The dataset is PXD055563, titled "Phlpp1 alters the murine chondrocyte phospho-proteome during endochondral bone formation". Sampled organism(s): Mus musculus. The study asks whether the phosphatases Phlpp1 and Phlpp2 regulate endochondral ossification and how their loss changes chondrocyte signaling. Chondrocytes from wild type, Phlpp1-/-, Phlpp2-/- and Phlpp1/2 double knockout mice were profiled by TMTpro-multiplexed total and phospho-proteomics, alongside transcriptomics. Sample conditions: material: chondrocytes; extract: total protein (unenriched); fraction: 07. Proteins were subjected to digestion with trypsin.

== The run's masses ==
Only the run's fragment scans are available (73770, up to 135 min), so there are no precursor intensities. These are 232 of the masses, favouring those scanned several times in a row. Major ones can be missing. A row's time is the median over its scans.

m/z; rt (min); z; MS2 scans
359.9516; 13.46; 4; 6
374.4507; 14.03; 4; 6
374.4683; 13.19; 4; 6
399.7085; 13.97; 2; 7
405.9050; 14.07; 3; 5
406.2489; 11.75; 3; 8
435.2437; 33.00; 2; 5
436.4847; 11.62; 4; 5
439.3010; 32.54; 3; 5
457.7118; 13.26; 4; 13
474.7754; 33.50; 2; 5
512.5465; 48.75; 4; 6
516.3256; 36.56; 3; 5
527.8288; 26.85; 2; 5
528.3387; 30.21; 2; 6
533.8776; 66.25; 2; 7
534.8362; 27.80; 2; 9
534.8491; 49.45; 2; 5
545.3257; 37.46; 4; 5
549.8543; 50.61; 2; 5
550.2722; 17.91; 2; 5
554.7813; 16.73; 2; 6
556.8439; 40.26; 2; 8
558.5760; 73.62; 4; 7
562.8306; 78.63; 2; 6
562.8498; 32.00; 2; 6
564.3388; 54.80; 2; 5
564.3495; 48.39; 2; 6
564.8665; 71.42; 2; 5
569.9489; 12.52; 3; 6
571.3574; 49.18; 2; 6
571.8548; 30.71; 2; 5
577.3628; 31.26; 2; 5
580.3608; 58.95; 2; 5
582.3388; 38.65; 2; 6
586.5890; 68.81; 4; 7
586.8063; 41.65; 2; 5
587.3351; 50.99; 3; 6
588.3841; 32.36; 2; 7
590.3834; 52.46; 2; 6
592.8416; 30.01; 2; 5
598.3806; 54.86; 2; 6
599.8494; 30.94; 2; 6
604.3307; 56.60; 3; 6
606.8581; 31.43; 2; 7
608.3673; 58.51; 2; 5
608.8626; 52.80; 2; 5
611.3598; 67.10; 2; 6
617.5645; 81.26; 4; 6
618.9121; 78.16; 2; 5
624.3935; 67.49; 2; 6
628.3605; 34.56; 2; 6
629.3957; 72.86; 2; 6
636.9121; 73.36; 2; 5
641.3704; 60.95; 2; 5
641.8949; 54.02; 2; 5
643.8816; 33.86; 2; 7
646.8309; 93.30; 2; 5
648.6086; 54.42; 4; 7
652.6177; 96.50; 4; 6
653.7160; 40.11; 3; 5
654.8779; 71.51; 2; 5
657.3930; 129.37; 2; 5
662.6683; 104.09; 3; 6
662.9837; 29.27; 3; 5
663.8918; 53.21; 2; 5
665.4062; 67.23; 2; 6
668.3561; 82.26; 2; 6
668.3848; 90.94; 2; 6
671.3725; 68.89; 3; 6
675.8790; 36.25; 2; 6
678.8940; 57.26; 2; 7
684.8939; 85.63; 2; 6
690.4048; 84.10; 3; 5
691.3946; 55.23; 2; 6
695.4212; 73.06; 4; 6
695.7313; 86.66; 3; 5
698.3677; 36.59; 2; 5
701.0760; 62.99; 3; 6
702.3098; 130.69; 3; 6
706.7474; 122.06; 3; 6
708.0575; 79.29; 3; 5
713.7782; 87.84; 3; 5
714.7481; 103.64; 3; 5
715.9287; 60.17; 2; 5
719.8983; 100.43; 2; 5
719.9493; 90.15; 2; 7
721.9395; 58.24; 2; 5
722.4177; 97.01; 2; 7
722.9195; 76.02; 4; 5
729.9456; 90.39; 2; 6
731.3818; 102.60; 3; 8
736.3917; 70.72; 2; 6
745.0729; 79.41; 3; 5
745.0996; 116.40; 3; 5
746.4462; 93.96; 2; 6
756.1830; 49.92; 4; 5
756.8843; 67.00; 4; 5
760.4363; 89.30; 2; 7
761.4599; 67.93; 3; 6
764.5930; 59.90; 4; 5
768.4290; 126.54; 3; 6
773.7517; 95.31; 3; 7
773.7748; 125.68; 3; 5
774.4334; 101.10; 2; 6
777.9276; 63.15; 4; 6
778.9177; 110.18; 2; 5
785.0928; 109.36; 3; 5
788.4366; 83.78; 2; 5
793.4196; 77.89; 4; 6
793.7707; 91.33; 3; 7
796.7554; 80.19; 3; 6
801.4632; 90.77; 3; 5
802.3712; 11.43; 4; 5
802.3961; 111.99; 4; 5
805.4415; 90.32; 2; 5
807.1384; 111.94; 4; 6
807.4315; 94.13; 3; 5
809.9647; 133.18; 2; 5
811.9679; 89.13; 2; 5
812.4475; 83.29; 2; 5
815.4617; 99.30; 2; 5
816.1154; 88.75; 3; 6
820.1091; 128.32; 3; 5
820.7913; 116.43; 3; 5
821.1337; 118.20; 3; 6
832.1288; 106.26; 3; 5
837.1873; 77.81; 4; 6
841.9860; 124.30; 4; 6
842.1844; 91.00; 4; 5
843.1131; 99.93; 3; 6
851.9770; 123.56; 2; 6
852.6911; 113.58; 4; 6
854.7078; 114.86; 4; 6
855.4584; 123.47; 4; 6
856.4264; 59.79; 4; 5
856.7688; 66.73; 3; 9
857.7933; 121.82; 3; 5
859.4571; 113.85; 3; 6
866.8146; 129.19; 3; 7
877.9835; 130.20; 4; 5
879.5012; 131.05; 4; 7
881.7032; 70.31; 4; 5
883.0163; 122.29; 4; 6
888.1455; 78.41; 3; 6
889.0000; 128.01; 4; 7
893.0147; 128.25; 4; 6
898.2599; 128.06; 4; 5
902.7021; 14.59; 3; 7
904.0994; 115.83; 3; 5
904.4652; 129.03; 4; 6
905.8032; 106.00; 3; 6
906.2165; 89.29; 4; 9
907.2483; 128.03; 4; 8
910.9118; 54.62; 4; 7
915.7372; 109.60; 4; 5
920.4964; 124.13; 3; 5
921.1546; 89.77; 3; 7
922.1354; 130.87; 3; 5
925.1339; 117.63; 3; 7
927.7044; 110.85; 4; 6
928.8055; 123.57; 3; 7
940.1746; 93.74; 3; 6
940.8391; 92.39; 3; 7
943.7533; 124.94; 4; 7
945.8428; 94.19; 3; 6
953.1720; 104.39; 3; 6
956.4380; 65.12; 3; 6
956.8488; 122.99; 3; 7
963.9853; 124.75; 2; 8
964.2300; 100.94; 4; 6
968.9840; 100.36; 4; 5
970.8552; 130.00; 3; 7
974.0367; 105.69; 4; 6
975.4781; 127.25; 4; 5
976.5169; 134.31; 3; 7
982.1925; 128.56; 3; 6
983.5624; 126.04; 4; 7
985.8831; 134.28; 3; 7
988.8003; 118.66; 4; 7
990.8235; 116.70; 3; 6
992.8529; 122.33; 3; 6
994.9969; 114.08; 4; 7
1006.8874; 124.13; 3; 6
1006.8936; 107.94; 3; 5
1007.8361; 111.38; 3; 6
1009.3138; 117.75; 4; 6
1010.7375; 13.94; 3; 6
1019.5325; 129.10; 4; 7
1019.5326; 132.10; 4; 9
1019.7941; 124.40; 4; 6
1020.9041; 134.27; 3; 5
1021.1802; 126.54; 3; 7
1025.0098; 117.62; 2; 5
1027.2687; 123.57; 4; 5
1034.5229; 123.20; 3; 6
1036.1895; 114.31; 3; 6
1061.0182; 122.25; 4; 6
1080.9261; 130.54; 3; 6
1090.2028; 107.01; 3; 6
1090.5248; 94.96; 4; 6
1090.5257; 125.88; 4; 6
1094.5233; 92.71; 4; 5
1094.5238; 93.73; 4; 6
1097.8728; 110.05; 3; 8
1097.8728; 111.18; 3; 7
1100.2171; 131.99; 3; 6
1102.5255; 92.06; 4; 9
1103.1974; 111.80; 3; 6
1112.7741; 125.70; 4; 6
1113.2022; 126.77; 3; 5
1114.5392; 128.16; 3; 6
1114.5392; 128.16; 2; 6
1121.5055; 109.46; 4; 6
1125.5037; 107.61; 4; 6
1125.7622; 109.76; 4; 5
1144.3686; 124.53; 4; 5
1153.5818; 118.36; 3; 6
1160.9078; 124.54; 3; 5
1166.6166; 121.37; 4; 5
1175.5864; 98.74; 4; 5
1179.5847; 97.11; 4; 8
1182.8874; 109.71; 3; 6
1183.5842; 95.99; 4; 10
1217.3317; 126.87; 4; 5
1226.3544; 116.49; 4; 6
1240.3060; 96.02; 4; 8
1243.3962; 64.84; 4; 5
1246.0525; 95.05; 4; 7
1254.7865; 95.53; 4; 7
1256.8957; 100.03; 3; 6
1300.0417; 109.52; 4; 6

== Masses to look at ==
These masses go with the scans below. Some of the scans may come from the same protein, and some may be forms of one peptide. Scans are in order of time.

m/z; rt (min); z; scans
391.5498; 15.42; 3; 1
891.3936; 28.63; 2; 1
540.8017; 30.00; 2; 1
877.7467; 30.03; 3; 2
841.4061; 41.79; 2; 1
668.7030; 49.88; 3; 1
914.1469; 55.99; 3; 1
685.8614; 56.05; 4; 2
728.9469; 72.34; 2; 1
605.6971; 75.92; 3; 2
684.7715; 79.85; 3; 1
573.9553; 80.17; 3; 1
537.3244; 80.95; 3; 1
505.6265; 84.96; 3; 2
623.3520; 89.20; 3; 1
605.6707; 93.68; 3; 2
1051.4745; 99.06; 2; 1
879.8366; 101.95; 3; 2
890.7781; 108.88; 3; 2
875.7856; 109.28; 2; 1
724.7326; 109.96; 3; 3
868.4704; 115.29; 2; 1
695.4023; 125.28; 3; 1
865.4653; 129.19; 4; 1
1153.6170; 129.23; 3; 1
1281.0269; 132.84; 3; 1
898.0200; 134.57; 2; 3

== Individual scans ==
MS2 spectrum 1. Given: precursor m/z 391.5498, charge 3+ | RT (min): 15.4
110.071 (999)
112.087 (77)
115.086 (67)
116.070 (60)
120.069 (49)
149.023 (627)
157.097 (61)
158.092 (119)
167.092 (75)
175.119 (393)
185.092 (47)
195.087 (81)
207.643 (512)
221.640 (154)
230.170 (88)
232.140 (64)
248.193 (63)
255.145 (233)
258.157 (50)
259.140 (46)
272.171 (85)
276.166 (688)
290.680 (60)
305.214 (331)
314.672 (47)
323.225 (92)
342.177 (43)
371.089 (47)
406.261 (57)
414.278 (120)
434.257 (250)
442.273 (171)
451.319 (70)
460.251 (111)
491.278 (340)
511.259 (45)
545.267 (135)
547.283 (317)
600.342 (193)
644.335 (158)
Sequence: (+304.21)-HSPSTSPR (confident)
Peak assignments:
imm(H): 110.071
imm(R-NH3): 112.087
int. SP-CO: 157.097
y1-NH3: 158.092
y1: 175.119
int. SP: 185.092
b1++: 221.640
y2-NH3: 255.145
y2: 272.171
cleaved tag: 305.214
y3-NH3: 342.177
a1: 414.278
b1: 442.273
y4: 460.251
y5: 547.283
y6: 644.335

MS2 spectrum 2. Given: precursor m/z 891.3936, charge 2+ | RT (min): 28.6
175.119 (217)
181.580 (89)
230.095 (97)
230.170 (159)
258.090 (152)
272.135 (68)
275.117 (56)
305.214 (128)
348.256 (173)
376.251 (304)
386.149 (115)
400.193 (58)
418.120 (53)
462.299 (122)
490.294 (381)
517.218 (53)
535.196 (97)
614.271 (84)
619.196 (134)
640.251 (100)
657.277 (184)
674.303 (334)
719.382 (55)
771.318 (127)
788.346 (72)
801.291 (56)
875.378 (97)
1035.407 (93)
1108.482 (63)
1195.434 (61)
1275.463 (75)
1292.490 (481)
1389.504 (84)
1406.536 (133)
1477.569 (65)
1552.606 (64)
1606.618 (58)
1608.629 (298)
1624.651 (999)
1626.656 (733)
Sequence: (+304.21)-ANPC(+57.02)C(+57.02)SNPC(+57.02)QNR (confident)
Peak assignments:
y1: 175.119
int. PC(+57.02)-CO: 230.095
int. PC(+57.02): 258.090
y2-NH3: 272.135
cleaved tag: 305.214
a1: 348.256
b1: 376.251
int. PC(+57.02)Q: 386.149
y3-NH3: 400.193
int. PC(+57.02)C(+57.02): 418.120
a2: 462.299
b2: 490.294
int. PC(+57.02)C(+57.02)SN: 619.196
y5-NH3: 657.277
y5: 674.303
y6-NH3: 771.318
y6: 788.346
y7: 875.378
y8: 1035.407
b7: 1108.482
y9: 1195.434
y10-NH3: 1275.463
y10: 1292.490
y11-NH3: 1389.504
y11: 1406.536

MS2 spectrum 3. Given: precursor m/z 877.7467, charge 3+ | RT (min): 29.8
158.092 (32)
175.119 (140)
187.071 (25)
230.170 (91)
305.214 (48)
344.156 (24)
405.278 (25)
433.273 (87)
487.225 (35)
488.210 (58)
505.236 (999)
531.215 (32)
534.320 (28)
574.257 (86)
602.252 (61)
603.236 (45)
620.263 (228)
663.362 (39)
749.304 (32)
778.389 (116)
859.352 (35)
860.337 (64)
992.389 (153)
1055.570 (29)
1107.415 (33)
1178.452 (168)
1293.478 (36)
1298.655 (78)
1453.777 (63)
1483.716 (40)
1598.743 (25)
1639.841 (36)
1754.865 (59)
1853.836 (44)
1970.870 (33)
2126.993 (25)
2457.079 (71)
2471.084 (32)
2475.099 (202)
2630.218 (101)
Sequence: (+304.21)-QTEDK(+304.21)QDADDQEN(+0.98)GSGER (confident)
Peak assignments:
y1-NH3: 158.092
y1: 175.119
int. DA: 187.071
cleaved tag: 305.214
y3-NH3: 344.156
a1: 405.278
b1: 433.273
y5-H2O: 487.225
y5-NH3: 488.210
y5: 505.236
b2: 534.320
y6-H2O: 602.252
y6-NH3: 603.236
y6: 620.263
b3: 663.362
y7: 749.304
b4: 778.389
y8-H2O: 859.352
y8-NH3: 860.337
y9: 992.389
y10: 1107.415
y11: 1178.452
y12: 1293.478
b7: 1453.777
b9: 1639.841
b10: 1754.865
y14: 1853.836
b13: 2126.993

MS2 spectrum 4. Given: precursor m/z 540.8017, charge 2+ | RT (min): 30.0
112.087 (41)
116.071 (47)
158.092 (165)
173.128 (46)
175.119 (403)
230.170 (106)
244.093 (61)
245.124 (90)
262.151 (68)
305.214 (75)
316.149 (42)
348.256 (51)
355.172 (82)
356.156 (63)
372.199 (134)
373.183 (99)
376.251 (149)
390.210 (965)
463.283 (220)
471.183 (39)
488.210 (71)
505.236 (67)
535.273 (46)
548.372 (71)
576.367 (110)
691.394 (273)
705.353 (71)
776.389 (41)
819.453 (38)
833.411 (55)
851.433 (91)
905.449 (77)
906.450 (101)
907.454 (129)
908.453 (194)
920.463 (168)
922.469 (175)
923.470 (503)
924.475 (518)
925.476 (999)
Sequence: (+304.21)-ASIDQSR (confident)
Peak assignments:
imm(R-NH3): 112.087
y1-NH3: 158.092
y1: 175.119
int. DQ: 244.093
y2-NH3: 245.124
y2: 262.151
cleaved tag: 305.214
int. SID: 316.149
a1: 348.256
y3-H2O: 372.199
y3-NH3: 373.183
b1: 376.251
y3: 390.210
b2: 463.283
y4-NH3: 488.210
y4: 505.236
a3: 548.372
b3: 576.367
b4: 691.394
y6: 705.353
b5: 819.453

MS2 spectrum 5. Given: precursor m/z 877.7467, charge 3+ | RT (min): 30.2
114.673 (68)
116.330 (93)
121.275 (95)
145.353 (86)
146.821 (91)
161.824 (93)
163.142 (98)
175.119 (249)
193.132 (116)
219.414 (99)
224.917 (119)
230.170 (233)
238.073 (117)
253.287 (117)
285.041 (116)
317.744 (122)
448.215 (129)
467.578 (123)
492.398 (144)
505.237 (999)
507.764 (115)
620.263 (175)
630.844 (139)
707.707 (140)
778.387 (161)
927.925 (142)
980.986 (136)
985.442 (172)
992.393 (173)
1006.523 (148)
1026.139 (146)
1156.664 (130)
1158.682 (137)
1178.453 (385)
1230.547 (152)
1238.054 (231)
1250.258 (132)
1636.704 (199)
Same precursor as scan 3 and at about the same time. The peaks in common include that scan's b4, y1, y5, y6, y9 and y11.
Sequence: (+304.21)-QTEDK(+304.21)QDADDQEN(+0.98)GSGER (fairly confident)
Peak assignments:
y1: 175.119
y4: 448.215
y5: 505.237
y6: 620.263
b4: 778.387
y9: 992.393
y11: 1178.453

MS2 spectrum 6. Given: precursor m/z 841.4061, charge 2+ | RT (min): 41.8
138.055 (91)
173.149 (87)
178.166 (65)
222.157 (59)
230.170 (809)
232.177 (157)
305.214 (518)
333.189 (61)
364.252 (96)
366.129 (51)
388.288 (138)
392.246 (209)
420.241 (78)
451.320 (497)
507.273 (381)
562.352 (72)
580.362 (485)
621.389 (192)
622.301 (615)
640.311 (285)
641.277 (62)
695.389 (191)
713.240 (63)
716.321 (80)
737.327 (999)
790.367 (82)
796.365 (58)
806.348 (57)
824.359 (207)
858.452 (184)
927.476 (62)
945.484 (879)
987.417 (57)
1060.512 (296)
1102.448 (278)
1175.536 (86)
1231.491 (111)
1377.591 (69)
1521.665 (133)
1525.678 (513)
Sequence: (+304.21)-SDDN(+0.98)SYDEK(+304.21) (confident)
Peak assignments:
cleaved tag: 305.214
a1: 364.252
int. N(+0.98)SY: 366.129
b1: 392.246
y1: 451.320
b2: 507.273
y2-H2O: 562.352
y2: 580.362
b3: 622.301
y3: 695.389
b4: 737.327
a5: 796.365
b5-H2O: 806.348
b5: 824.359
y4: 858.452
y5-H2O: 927.476
y5: 945.484
b6: 987.417
y6: 1060.512
b7: 1102.448
y7: 1175.536
b8: 1231.491

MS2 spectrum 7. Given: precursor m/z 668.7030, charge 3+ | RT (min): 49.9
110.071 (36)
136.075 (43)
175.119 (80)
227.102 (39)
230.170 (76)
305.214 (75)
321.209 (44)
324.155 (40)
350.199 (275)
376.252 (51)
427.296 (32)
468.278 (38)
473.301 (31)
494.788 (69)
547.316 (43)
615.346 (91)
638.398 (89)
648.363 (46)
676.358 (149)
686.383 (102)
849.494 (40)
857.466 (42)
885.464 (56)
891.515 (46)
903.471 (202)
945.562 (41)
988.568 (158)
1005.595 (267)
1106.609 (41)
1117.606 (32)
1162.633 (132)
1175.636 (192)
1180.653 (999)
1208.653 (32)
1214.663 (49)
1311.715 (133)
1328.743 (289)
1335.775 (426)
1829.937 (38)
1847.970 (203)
Sequence: (+304.21)-AGGGEPPEPGGRPVLGPR (fairly confident)
Peak assignments:
y1: 175.119
cleaved tag: 305.214
int. EPP: 324.155
b1: 376.252
y10-NH3++: 494.788
b4: 547.316
y6: 638.398
a5: 648.363
b5: 676.358
y9-NH3: 891.515
y10-NH3: 988.568
y10: 1005.595
y11-NH3: 1117.606
y12-NH3: 1214.663
y13-NH3: 1311.715
y13: 1328.743

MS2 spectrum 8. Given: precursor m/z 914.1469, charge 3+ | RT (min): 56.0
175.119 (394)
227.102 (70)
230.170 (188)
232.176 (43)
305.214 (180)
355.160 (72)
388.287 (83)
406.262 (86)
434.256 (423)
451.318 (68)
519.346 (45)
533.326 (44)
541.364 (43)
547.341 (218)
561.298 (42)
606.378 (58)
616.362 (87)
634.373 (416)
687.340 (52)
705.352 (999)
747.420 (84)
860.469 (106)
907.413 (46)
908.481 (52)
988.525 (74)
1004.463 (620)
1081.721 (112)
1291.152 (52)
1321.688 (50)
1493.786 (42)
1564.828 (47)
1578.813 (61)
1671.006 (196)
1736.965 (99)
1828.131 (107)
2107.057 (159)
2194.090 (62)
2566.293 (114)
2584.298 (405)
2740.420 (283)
Sequence: (+304.21)-ELSPEQSTAGK(+304.21)PSDGSSALDR (confident)
Peak assignments:
y1: 175.119
int. PE: 227.102
cleaved tag: 305.214
int. PEQ: 355.160
a1: 406.262
b1: 434.256
a2: 519.346
b2: 547.341
y5: 561.298
a3: 606.378
b3-H2O: 616.362
b3: 634.373
y7-H2O: 687.340
y7: 705.352
b5: 860.469
y9: 907.413
b6: 988.525
y10: 1004.463
y12: 1493.786
y13: 1564.828
b11: 1736.965
y18: 2107.057
y19: 2194.090
b20: 2566.293
precursor: 2740.420

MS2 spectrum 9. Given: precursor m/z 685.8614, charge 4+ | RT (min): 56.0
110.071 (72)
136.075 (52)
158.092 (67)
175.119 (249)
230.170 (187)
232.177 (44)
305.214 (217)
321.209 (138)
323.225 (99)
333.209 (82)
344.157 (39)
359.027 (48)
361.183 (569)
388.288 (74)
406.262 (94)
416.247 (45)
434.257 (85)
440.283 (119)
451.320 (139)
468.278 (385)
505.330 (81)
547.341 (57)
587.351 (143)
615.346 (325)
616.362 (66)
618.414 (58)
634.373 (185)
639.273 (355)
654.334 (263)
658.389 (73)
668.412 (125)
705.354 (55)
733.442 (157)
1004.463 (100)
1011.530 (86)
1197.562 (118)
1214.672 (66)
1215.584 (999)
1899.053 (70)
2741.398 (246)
Same neutral mass as scan 8, at another charge and at about the same time. Shared peaks include that scan's b1, b2, b3, y1, y7 and y10.
Sequence: (+304.21)-ELSPEQSTAGK(+304.21)PSDGSSALDR (fairly confident)
Peak assignments:
y1-NH3: 158.092
y1: 175.119
cleaved tag: 305.214
a1: 406.262
b1: 434.257
b2: 547.341
b3-H2O: 616.362
b3: 634.373
y7: 705.354
y10: 1004.463

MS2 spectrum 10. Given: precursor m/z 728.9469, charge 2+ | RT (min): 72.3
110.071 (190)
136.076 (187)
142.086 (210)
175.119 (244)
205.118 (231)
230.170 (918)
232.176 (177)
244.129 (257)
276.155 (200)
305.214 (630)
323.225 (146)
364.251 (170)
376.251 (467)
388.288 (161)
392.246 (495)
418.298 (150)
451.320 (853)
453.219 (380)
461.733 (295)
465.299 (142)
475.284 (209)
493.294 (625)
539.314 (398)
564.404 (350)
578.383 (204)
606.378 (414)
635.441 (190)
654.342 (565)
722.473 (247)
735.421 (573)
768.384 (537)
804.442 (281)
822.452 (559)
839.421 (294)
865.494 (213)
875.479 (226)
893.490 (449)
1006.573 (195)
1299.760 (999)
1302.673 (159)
Sequence: (+304.21)-STIESALK(+304.21) (confident)
Peak assignments:
cleaved tag: 305.214
a1: 364.251
b1: 392.246
y1: 451.320
a2: 465.299
b2-H2O: 475.284
b2: 493.294
y2: 564.404
a3: 578.383
b3: 606.378
y3: 635.441
y4: 722.473
b4: 735.421
b5-H2O: 804.442
b5: 822.452
a6: 865.494
b6-H2O: 875.479
b6: 893.490
b7: 1006.573

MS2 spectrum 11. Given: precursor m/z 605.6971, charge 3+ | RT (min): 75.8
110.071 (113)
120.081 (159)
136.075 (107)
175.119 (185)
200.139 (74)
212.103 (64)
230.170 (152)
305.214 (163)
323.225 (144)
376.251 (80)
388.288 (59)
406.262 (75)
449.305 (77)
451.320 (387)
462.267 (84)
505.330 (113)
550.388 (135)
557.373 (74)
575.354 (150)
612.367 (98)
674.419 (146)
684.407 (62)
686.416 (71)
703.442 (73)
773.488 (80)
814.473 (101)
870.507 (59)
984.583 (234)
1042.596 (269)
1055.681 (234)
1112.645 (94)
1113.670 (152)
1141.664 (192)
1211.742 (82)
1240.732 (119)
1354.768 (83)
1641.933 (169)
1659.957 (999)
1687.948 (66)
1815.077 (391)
Sequence: (+304.21)-RLEQPNVVISLSR (confident)
Peak assignments:
y1: 175.119
cleaved tag: 305.214
y4: 462.267
b2-NH3: 557.373
y5: 575.354
y6: 674.419
b3-NH3: 686.416
b3: 703.442
y7: 773.488
b4-NH3: 814.473
y8-NH3: 870.507
y9: 984.583
b6: 1042.596
y10: 1112.645
a7: 1113.670
b7: 1141.664
b8: 1240.732
y12: 1354.768
precursor: 1815.077

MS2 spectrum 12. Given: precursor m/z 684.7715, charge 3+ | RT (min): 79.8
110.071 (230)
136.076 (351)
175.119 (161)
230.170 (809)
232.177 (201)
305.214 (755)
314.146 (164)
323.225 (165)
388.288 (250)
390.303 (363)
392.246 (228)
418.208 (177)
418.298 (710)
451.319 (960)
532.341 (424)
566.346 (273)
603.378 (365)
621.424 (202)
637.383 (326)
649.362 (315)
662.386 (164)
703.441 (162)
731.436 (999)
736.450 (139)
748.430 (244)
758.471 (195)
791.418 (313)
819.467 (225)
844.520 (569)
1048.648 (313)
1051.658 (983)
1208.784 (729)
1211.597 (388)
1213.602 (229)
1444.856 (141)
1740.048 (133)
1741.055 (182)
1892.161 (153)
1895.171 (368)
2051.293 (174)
Sequence: (+304.21)-INAQLPLK(+304.21)DK(+304.21) (confident)
Peak assignments:
cleaved tag: 305.214
int. NAQ: 314.146
a1: 390.303
b1: 418.298
y1: 451.319
b2: 532.341
y2: 566.346
b3: 603.378
a4: 703.441
b4: 731.436
int. PLK(+304.21)D: 758.471
b5: 844.520
y5: 1208.784

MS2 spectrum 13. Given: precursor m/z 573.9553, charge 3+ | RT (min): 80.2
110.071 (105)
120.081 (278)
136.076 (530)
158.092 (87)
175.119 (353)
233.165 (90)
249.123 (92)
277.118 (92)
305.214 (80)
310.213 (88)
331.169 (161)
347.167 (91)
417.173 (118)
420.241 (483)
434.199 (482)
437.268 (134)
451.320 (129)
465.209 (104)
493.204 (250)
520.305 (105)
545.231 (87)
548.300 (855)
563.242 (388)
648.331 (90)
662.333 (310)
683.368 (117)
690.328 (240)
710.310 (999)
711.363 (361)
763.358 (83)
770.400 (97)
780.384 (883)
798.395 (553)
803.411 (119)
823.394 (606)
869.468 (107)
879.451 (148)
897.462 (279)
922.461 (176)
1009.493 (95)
Sequence: (+304.21)-DQYSVIFESGDR (confident)
Peak assignments:
imm(F): 120.081
imm(Y): 136.076
y1-NH3: 158.092
y1: 175.119
int. FE-CO: 249.123
int. FE: 277.118
cleaved tag: 305.214
y3: 347.167
y4-NH3: 417.173
b1: 420.241
y4: 434.199
a2: 520.305
y5-H2O: 545.231
b2: 548.300
y5: 563.242
a3: 683.368
y6: 710.310
b3: 711.363
a4: 770.400
b4-H2O: 780.384
b4: 798.395
y7: 823.394
a5: 869.468
b5-H2O: 879.451
b5: 897.462
y8: 922.461
y9: 1009.493

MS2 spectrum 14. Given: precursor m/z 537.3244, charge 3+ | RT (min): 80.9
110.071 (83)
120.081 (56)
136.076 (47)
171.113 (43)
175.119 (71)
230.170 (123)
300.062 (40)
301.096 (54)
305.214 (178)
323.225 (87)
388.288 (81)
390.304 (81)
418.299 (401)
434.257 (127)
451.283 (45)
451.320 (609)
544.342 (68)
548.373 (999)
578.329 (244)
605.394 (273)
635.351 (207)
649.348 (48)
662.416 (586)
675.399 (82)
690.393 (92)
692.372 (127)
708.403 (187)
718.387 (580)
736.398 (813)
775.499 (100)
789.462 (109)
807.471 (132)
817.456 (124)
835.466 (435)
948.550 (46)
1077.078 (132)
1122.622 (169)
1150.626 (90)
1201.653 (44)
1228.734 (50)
Sequence: (+304.21)-LC(+57.02)GTVLGGPK(+304.21) (confident)
Peak assignments:
int. LG: 171.113
cleaved tag: 305.214
a1: 390.304
b1: 418.299
y1: 451.320
y2: 548.373
b2: 578.329
y3: 605.394
b3: 635.351
y4: 662.416
a4: 708.403
b4-H2O: 718.387
b4: 736.398
y5: 775.499
a5: 807.471
b5-H2O: 817.456
b5: 835.466
b6: 948.550

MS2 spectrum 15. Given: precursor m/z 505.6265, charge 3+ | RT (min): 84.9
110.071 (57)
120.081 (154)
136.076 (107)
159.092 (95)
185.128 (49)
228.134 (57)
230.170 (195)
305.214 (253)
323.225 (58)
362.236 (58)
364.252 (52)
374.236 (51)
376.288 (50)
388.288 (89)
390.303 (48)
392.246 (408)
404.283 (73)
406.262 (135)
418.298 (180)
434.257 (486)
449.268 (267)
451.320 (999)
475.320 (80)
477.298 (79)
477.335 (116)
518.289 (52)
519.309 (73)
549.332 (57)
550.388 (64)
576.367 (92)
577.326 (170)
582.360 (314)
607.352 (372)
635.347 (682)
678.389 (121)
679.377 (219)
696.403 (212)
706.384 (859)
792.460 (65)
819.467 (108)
Sequence: (+304.21)-SGWALNMK(+304.21) (fairly confident)
Peak assignments:
imm(W): 159.092
int. AL: 185.128
int. LN: 228.134
cleaved tag: 305.214
a1: 364.252
b1: 392.246
b2: 449.268
y1: 451.320
y2: 582.360
a3: 607.352
b3: 635.347
y3-H2O: 678.389
y3-NH3: 679.377
y3: 696.403
b4: 706.384
y4-NH3: 792.460
b5: 819.467

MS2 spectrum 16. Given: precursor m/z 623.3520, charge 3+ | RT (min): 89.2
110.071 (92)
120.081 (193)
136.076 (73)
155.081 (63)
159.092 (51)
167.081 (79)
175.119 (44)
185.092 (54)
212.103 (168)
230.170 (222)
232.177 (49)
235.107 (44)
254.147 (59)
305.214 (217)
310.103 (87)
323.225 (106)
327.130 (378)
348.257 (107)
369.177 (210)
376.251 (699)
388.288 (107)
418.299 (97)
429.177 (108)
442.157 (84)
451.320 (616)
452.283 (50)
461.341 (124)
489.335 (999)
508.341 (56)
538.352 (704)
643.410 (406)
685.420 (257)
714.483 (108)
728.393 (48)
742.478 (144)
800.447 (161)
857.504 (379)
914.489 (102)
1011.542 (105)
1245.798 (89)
Sequence: (+304.21)-ALPGVDPNDFSK(+304.21) (confident)
Peak assignments:
imm(F): 120.081
int. PG: 155.081
int. PN: 212.103
int. FS: 235.107
cleaved tag: 305.214
int. DPN: 327.130
a1: 348.257
int. PGVD: 369.177
b1: 376.251
int. DPND: 442.157
y1: 451.320
a2: 461.341
b2: 489.335
y2: 538.352
b4: 643.410
y3: 685.420
a5: 714.483
b5: 742.478
y4: 800.447
b6: 857.504
y5: 914.489
y6: 1011.542

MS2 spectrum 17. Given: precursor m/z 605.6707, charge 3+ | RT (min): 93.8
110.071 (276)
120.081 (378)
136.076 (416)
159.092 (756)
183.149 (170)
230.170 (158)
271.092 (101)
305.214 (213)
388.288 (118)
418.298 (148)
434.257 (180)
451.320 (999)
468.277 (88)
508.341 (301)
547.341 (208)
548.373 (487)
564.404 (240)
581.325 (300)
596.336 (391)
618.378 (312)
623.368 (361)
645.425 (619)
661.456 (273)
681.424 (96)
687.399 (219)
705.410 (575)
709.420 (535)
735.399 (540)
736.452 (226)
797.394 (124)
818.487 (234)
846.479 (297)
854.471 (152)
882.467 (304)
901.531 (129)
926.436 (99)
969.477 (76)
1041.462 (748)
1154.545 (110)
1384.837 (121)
Sequence: DEWLRPEDLPIK(+304.21) (confident)
Peak assignments:
imm(W): 159.092
cleaved tag: 305.214
y1: 451.320
y2: 564.404
y3: 661.456
b6: 797.394
b7: 926.436
b8: 1041.462
b9: 1154.545
y9: 1384.837

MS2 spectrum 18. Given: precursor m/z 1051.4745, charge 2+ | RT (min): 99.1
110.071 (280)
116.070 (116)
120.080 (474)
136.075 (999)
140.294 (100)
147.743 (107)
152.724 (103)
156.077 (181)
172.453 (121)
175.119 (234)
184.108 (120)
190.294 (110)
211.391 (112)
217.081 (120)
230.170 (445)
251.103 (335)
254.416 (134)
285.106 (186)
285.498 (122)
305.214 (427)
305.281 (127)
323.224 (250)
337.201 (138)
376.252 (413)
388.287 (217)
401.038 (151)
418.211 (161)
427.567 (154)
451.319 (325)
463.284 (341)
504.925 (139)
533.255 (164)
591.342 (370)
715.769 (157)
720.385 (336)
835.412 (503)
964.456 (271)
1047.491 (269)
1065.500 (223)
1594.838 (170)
Sequence: (+304.21)-ASQEDETYDFTTDYI (fairly confident)
Peak assignments:
imm(F): 120.080
imm(Y): 136.075
int. TD: 217.081
cleaved tag: 305.214
b1: 376.252
b2: 463.284
b3: 591.342
b4: 720.385
b5: 835.412
b6: 964.456
b7-H2O: 1047.491
b7: 1065.500

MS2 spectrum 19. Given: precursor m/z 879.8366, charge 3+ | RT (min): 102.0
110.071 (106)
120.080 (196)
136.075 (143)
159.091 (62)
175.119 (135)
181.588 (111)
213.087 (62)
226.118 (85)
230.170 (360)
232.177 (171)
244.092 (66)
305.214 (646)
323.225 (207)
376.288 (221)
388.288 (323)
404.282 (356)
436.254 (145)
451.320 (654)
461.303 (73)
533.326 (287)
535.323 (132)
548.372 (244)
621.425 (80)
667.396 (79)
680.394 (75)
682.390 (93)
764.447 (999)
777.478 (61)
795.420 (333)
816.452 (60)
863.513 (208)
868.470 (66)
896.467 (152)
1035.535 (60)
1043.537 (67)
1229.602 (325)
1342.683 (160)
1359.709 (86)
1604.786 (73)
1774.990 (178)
Sequence: (+304.21)-VEFDTFGELK(+304.21)VPTDK(+304.21) (confident)
Peak assignments:
imm(F): 120.080
cleaved tag: 305.214
a1: 376.288
b1: 404.282
y1: 451.320
b2: 533.326
y3: 667.396
b3: 680.394
y4: 764.447
b4: 795.420
y5: 863.513
a5: 868.470
b5: 896.467
b6: 1043.537
b8: 1229.602
b9: 1342.683
b10: 1774.990

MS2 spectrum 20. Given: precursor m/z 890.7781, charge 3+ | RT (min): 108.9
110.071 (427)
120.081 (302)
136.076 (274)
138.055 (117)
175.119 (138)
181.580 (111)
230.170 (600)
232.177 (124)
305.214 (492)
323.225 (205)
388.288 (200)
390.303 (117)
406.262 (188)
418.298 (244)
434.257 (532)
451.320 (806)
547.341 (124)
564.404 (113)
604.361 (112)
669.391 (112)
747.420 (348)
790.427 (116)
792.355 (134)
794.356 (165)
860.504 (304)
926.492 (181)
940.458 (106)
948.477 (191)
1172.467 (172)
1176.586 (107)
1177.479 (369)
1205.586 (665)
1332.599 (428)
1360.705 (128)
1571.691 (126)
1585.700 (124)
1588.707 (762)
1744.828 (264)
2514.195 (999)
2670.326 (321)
Sequence: (+304.21)-ELGGESNFGDALLDAGESMK(+304.21) with a sodium ion in place of a proton (+21.982 Da); the site is not settled (tentative)
Peak assignments:
imm(F): 120.081
cleaved tag: 305.214
a1: 406.262
b1: 434.257
y1: 451.320
b2: 547.341
b3: 604.361
y3: 669.391
b5: 790.427
y6: 926.492
y8: 1176.586
y10: 1360.705
b14: 1744.828
precursor: 2670.326

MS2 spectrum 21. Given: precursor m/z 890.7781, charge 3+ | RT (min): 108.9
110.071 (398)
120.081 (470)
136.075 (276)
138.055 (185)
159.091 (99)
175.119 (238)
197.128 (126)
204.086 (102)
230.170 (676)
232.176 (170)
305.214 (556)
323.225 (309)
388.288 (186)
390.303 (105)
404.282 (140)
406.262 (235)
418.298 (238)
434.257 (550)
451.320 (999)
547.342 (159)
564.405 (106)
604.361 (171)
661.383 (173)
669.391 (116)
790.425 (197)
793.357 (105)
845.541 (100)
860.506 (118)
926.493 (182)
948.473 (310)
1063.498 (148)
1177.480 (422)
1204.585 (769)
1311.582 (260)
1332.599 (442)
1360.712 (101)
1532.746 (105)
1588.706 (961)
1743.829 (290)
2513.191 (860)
Sequence: (+304.21)-ELGGESNFGDALLDAGESMK(+304.21) and a sodium ion in place of a proton (+21.982 Da), position not fixed by the fragments (fairly confident)
Peak assignments:
imm(F): 120.081
cleaved tag: 305.214
a1: 406.262
b1: 434.257
y1: 451.320
b2: 547.342
b3: 604.361
b4: 661.383
y3: 669.391
b5: 790.425
y6: 948.473
y7: 1063.498
y10: 1360.712
y12: 1532.746

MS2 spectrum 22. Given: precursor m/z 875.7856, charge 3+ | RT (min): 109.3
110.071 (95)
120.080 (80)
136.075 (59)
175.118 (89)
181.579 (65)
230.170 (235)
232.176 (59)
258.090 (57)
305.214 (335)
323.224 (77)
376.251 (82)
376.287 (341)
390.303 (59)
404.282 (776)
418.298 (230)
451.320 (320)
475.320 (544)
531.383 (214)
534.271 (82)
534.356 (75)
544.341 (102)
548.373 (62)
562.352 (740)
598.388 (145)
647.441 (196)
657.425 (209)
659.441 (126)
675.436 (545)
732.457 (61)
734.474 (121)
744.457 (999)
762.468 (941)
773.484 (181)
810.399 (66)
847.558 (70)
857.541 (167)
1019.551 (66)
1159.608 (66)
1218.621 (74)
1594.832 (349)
Sequence: (+304.21)-LIQNMDASVEPC(+57.02)TDFFK(+304.21) picked at isotope +2 (confident)
Peak assignments:
imm(F): 120.080
cleaved tag: 305.214
a1: 390.303
b1: 418.298
y1: 451.320
b2: 531.383
y2: 598.388
b3: 659.441
b4: 773.484
b6: 1019.551
b8-H2O: 1159.608
y7: 1218.621

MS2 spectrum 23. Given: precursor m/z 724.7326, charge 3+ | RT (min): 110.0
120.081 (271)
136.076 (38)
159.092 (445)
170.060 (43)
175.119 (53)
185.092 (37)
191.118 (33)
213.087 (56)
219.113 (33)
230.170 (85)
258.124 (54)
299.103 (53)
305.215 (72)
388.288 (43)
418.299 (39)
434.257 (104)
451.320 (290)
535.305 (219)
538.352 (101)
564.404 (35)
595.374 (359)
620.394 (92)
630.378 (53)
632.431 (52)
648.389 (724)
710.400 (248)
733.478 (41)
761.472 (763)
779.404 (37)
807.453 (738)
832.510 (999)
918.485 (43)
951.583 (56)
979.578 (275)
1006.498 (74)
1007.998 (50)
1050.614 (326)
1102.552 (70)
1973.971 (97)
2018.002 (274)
Sequence: (+304.21)-ETIIAFAWEPN(+0.98)GSK(+304.21) (confident)
Peak assignments:
imm(F): 120.081
imm(W): 159.092
int. PN(+0.98)-CO: 185.092
int. AF-CO: 191.118
int. PN(+0.98): 213.087
int. AF: 219.113
int. AW: 258.124
cleaved tag: 305.215
b1: 434.257
y1: 451.320
b2: 535.305
y2: 538.352
y3: 595.374
a3: 620.394
b3-H2O: 630.378
b3: 648.389
y4: 710.400
a4: 733.478
b4: 761.472
y5: 807.453
b5: 832.510
y6-H2O: 918.485
a6: 951.583
b6: 979.578
b7: 1050.614

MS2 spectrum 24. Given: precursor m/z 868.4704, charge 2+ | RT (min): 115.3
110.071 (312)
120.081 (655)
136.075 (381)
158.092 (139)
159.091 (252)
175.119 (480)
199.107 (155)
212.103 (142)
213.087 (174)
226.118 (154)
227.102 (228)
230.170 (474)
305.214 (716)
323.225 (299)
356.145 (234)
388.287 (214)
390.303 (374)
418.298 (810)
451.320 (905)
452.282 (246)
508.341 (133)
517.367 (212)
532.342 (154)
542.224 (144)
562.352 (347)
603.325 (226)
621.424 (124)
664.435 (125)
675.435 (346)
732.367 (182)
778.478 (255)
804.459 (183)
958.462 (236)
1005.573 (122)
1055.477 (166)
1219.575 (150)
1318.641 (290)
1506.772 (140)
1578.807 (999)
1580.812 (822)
Sequence: (+304.21)-IVFNPEEWIER (confident)
Peak assignments:
imm(F): 120.081
y1-NH3: 158.092
imm(W): 159.091
y1: 175.119
cleaved tag: 305.214
int. PEE: 356.145
a1: 390.303
b1: 418.298
b2: 517.367
int. PEEW: 542.224
y4: 603.325
b3: 664.435
y5: 732.367
b4: 778.478
y7: 958.462
y8-NH3: 1055.477
y9: 1219.575
y10: 1318.641

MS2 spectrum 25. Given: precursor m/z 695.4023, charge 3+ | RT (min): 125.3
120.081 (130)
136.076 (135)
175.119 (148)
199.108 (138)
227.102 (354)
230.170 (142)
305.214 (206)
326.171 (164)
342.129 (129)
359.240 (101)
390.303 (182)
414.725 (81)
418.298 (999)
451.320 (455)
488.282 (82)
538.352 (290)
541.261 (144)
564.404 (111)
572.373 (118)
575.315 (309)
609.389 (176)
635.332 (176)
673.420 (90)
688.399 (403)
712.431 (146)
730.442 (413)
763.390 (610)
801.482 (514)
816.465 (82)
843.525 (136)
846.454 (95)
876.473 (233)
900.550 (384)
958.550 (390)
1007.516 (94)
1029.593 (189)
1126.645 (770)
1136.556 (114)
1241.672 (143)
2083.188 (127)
Sequence: (+304.21)-LPGTGIDPEVLLSEAIR (confident)
Peak assignments:
y1: 175.119
int. PE-CO: 199.108
int. PE: 227.102
cleaved tag: 305.214
int. IDP: 326.171
int. DPE: 342.129
y3: 359.240
a1: 390.303
b1: 418.298
y4: 488.282
int. PGTGID: 541.261
b3: 572.373
y5: 575.315
b4: 673.420
y6: 688.399
b5-H2O: 712.431
b5: 730.442
y7: 801.482
b6: 843.525
y8: 900.550
b7: 958.550
y9: 1029.593
y10: 1126.645
y11: 1241.672

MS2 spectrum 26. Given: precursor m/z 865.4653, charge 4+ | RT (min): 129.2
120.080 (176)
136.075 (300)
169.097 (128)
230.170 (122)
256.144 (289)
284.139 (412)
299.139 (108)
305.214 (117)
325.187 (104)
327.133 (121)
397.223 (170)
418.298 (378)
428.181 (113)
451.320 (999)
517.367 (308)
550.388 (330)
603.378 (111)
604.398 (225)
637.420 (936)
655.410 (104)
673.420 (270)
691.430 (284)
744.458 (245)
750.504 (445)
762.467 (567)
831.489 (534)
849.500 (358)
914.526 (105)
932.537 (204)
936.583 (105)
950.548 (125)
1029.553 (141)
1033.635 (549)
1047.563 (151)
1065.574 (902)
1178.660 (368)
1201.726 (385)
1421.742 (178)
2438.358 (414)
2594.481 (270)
Sequence: (+304.21)-IVSSASTDLQDYTYYFVPAPWLSVK(+304.21) (confident)
Peak assignments:
imm(F): 120.080
imm(Y): 136.075
int. PA: 169.097
int. PW-CO: 256.144
int. PW: 284.139
int. YY-CO: 299.139
cleaved tag: 305.214
int. YY: 327.133
int. PWL: 397.223
b1: 418.298
int. YTY: 428.181
y1: 451.320
b2: 517.367
y2: 550.388
b3: 604.398
y3: 637.420
b4-H2O: 673.420
b4: 691.430
b5-H2O: 744.458
y4: 750.504
b5: 762.467
b6-H2O: 831.489
b6: 849.500
b7-H2O: 932.537
y5: 936.583
b7: 950.548
y6: 1033.635
b8-H2O: 1047.563
b8: 1065.574
b9: 1178.660
y8: 1201.726
b11: 1421.742

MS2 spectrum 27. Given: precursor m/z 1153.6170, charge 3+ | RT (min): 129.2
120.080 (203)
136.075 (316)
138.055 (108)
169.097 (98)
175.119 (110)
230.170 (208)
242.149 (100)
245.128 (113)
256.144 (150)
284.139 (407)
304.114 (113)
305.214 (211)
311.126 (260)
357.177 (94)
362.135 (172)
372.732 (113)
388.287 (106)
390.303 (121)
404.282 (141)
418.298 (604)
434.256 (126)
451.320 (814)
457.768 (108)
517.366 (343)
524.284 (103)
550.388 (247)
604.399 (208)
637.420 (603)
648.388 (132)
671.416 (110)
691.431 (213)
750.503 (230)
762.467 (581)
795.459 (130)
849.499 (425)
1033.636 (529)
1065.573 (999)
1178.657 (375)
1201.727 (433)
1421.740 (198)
Same neutral mass as scan 26, in a different charge state and at about the same time. Recurring here: that scan's b9, b11, y1, y2, y3, y4, y6 and y8.
Sequence: (+304.21)-IVSSASTDLQDYTYYFVPAPWLSVK(+304.21) (confident)
Peak assignments:
imm(F): 120.080
imm(Y): 136.075
int. PA: 169.097
int. LQ: 242.149
int. PW-CO: 256.144
int. PW: 284.139
int. STD: 304.114
cleaved tag: 305.214
int. DLQ: 357.177
a1: 390.303
b1: 418.298
y1: 451.320
b2: 517.366
y2: 550.388
b3: 604.399
y3: 637.420
b4: 691.431
y4: 750.503
b5: 762.467
b6: 849.499
y6: 1033.636
b8: 1065.573
b9: 1178.657
y8: 1201.727
b11: 1421.740

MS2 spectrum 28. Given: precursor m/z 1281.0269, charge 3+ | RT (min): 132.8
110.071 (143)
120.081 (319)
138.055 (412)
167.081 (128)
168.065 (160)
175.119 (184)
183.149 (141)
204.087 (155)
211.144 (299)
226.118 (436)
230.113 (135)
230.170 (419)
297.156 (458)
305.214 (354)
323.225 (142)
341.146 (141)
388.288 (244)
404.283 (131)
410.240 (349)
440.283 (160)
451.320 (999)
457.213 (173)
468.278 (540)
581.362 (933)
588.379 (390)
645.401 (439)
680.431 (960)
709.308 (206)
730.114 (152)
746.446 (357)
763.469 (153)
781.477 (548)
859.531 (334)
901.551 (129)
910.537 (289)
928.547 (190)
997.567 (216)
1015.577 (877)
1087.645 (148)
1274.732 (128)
Sequence: (+304.21)-YLVTFSPLMDTQDDPQAIIIWDILTGHK(+304.21) picked at isotope +2 (fairly confident)
Peak assignments:
imm(H): 110.071
imm(F): 120.081
int. PL-CO: 183.149
int. PL: 211.144
int. PQ: 226.118
int. TQ: 230.113
int. PQA: 297.156
cleaved tag: 305.214
int. DPQ: 341.146
int. PQAI: 410.240
a1: 440.283
y1: 451.320
int. PLMD: 457.213
b1: 468.278
b2: 581.362
y2: 588.379
y3: 645.401
b3: 680.431
y4: 746.446
b4-H2O: 763.469
b4: 781.477
y5: 859.531
b5-H2O: 910.537
b5: 928.547
b6-H2O: 997.567
b6: 1015.577
y7: 1087.645

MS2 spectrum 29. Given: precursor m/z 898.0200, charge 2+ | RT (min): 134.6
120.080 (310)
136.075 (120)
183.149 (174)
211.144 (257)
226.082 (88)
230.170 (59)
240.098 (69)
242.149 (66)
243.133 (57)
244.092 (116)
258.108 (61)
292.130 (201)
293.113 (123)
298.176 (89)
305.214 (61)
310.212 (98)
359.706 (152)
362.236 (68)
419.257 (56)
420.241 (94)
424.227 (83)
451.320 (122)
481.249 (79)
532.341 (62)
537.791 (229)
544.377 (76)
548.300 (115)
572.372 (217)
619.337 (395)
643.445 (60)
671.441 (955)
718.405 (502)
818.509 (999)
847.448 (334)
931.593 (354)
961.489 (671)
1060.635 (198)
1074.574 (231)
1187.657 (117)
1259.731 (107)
Sequence: (+304.21)-GPLVFLEQALIQY (confident)
Peak assignments:
imm(F): 120.080
imm(Y): 136.075
int. PL-CO: 183.149
int. PL: 211.144
int. EQ-H2O: 240.098
int. IQ: 242.149
int. LE: 243.133
int. EQ: 258.108
y2-H2O: 292.130
y2-NH3: 293.113
cleaved tag: 305.214
int. PLV: 310.212
b1: 362.236
a3: 544.377
b3: 572.372
a4: 643.445
b4: 671.441
b5: 818.509
b6: 931.593
b7: 1060.635
b9: 1259.731

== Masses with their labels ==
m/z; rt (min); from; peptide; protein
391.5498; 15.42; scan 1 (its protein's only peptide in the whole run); (+304.21)-HSPSTSPR; Nfatc1 (rests on one peptide)
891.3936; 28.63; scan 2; (+304.21)-ANPC(+57.02)C(+57.02)SNPC(+57.02)QNR; Ptgs2
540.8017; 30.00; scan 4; (+304.21)-ASIDQSR; Ptgs2
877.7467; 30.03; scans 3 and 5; (+304.21)-QTEDK(+304.21)QDADDQEN(+0.98)GSGER; Gnl3
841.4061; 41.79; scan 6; (+304.21)-SDDN(+0.98)SYDEK(+304.21); Sars1
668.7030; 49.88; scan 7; (+304.21)-AGGGEPPEPGGRPVLGPR; Psme4
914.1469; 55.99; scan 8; (+304.21)-ELSPEQSTAGK(+304.21)PSDGSSALDR; Gnl3
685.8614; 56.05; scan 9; (+304.21)-ELSPEQSTAGK(+304.21)PSDGSSALDR; Gnl3
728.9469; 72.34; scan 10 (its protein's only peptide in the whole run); (+304.21)-STIESALK(+304.21); Taco1 (rests on one peptide)
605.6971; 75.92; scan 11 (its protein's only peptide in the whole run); (+304.21)-RLEQPNVVISLSR; H2-Ab1 (or a close relative) (rests on one peptide)
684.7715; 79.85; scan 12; (+304.21)-INAQLPLK(+304.21)DK(+304.21); Dcakd
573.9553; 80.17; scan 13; (+304.21)-DQYSVIFESGDR; Eif3b
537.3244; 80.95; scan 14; (+304.21)-LC(+57.02)GTVLGGPK(+304.21); Ctsb
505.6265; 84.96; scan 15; (+304.21)-SGWALNMK(+304.21); Csk
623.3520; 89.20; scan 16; (+304.21)-ALPGVDPNDFSK(+304.21); Psme4
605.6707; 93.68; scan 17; DEWLRPEDLPIK(+304.21); Sars1
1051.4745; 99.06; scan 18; (+304.21)-ASQEDETYDFTTDYI; Gnl3
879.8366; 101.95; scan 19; (+304.21)-VEFDTFGELK(+304.21)VPTDK(+304.21); Fh
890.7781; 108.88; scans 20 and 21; (+304.21)-ELGGESNFGDALLDAGESMK(+304.21) + a sodium ion in place of a proton (+21.982 Da) (site open); Sh3gl1
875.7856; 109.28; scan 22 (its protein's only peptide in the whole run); (+304.21)-LIQNMDASVEPC(+57.02)TDFFK(+304.21) picked at isotope +2; Mme (rests on one peptide)
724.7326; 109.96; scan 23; (+304.21)-ETIIAFAWEPN(+0.98)GSK(+304.21); Eif3b
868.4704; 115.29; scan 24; (+304.21)-IVFNPEEWIER; Tmem260
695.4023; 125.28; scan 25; (+304.21)-LPGTGIDPEVLLSEAIR; Tmem260
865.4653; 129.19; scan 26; (+304.21)-IVSSASTDLQDYTYYFVPAPWLSVK(+304.21); Ap2a1
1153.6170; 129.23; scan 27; (+304.21)-IVSSASTDLQDYTYYFVPAPWLSVK(+304.21); Ap2a1
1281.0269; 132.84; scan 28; (+304.21)-YLVTFSPLMDTQDDPQAIIIWDILTGHK(+304.21) picked at isotope +2; Eif3b
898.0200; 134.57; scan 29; (+304.21)-GPLVFLEQALIQY; Sars1

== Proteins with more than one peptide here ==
- Scans 2 and 4: 2 peptides of Prostaglandin G/H synthase 2 (Ptgs2, Q05769). These scans cover residues 18-29 and 436-442 of its 604 residues.
- Scans 3, 5, 8, 9 and 18: 3 peptides of Guanine nucleotide-binding protein-like 3 (Gnl3, Q8CI11). These scans cover residues 471-488 and 503-538 of its 538 residues.
- Scans 6, 17 and 29: 3 peptides of Serine--tRNA ligase, cytoplasmic (Sars1, P26638). These scans cover residues 198-210, 258-266 and 282-293 of its 512 residues.
- Scans 7 and 16: 2 peptides of Proteasome activator complex subunit 4 (Psme4, Q5SSW2). These scans cover residues 7-24 and 488-499 of its 1843 residues.
- Scans 13, 23 and 28: 3 peptides of Eukaryotic translation initiation factor 3 subunit B (Eif3b, Q8JZQ9). These scans cover residues 293-304, 376-403 and 552-565 of its 803 residues.
- Scans 24 and 25: 2 peptides of Protein O-mannosyl-transferase TMEM260 (Tmem260, Q8BMD6). These scans cover residues 548-558 and 649-665 of its 703 residues.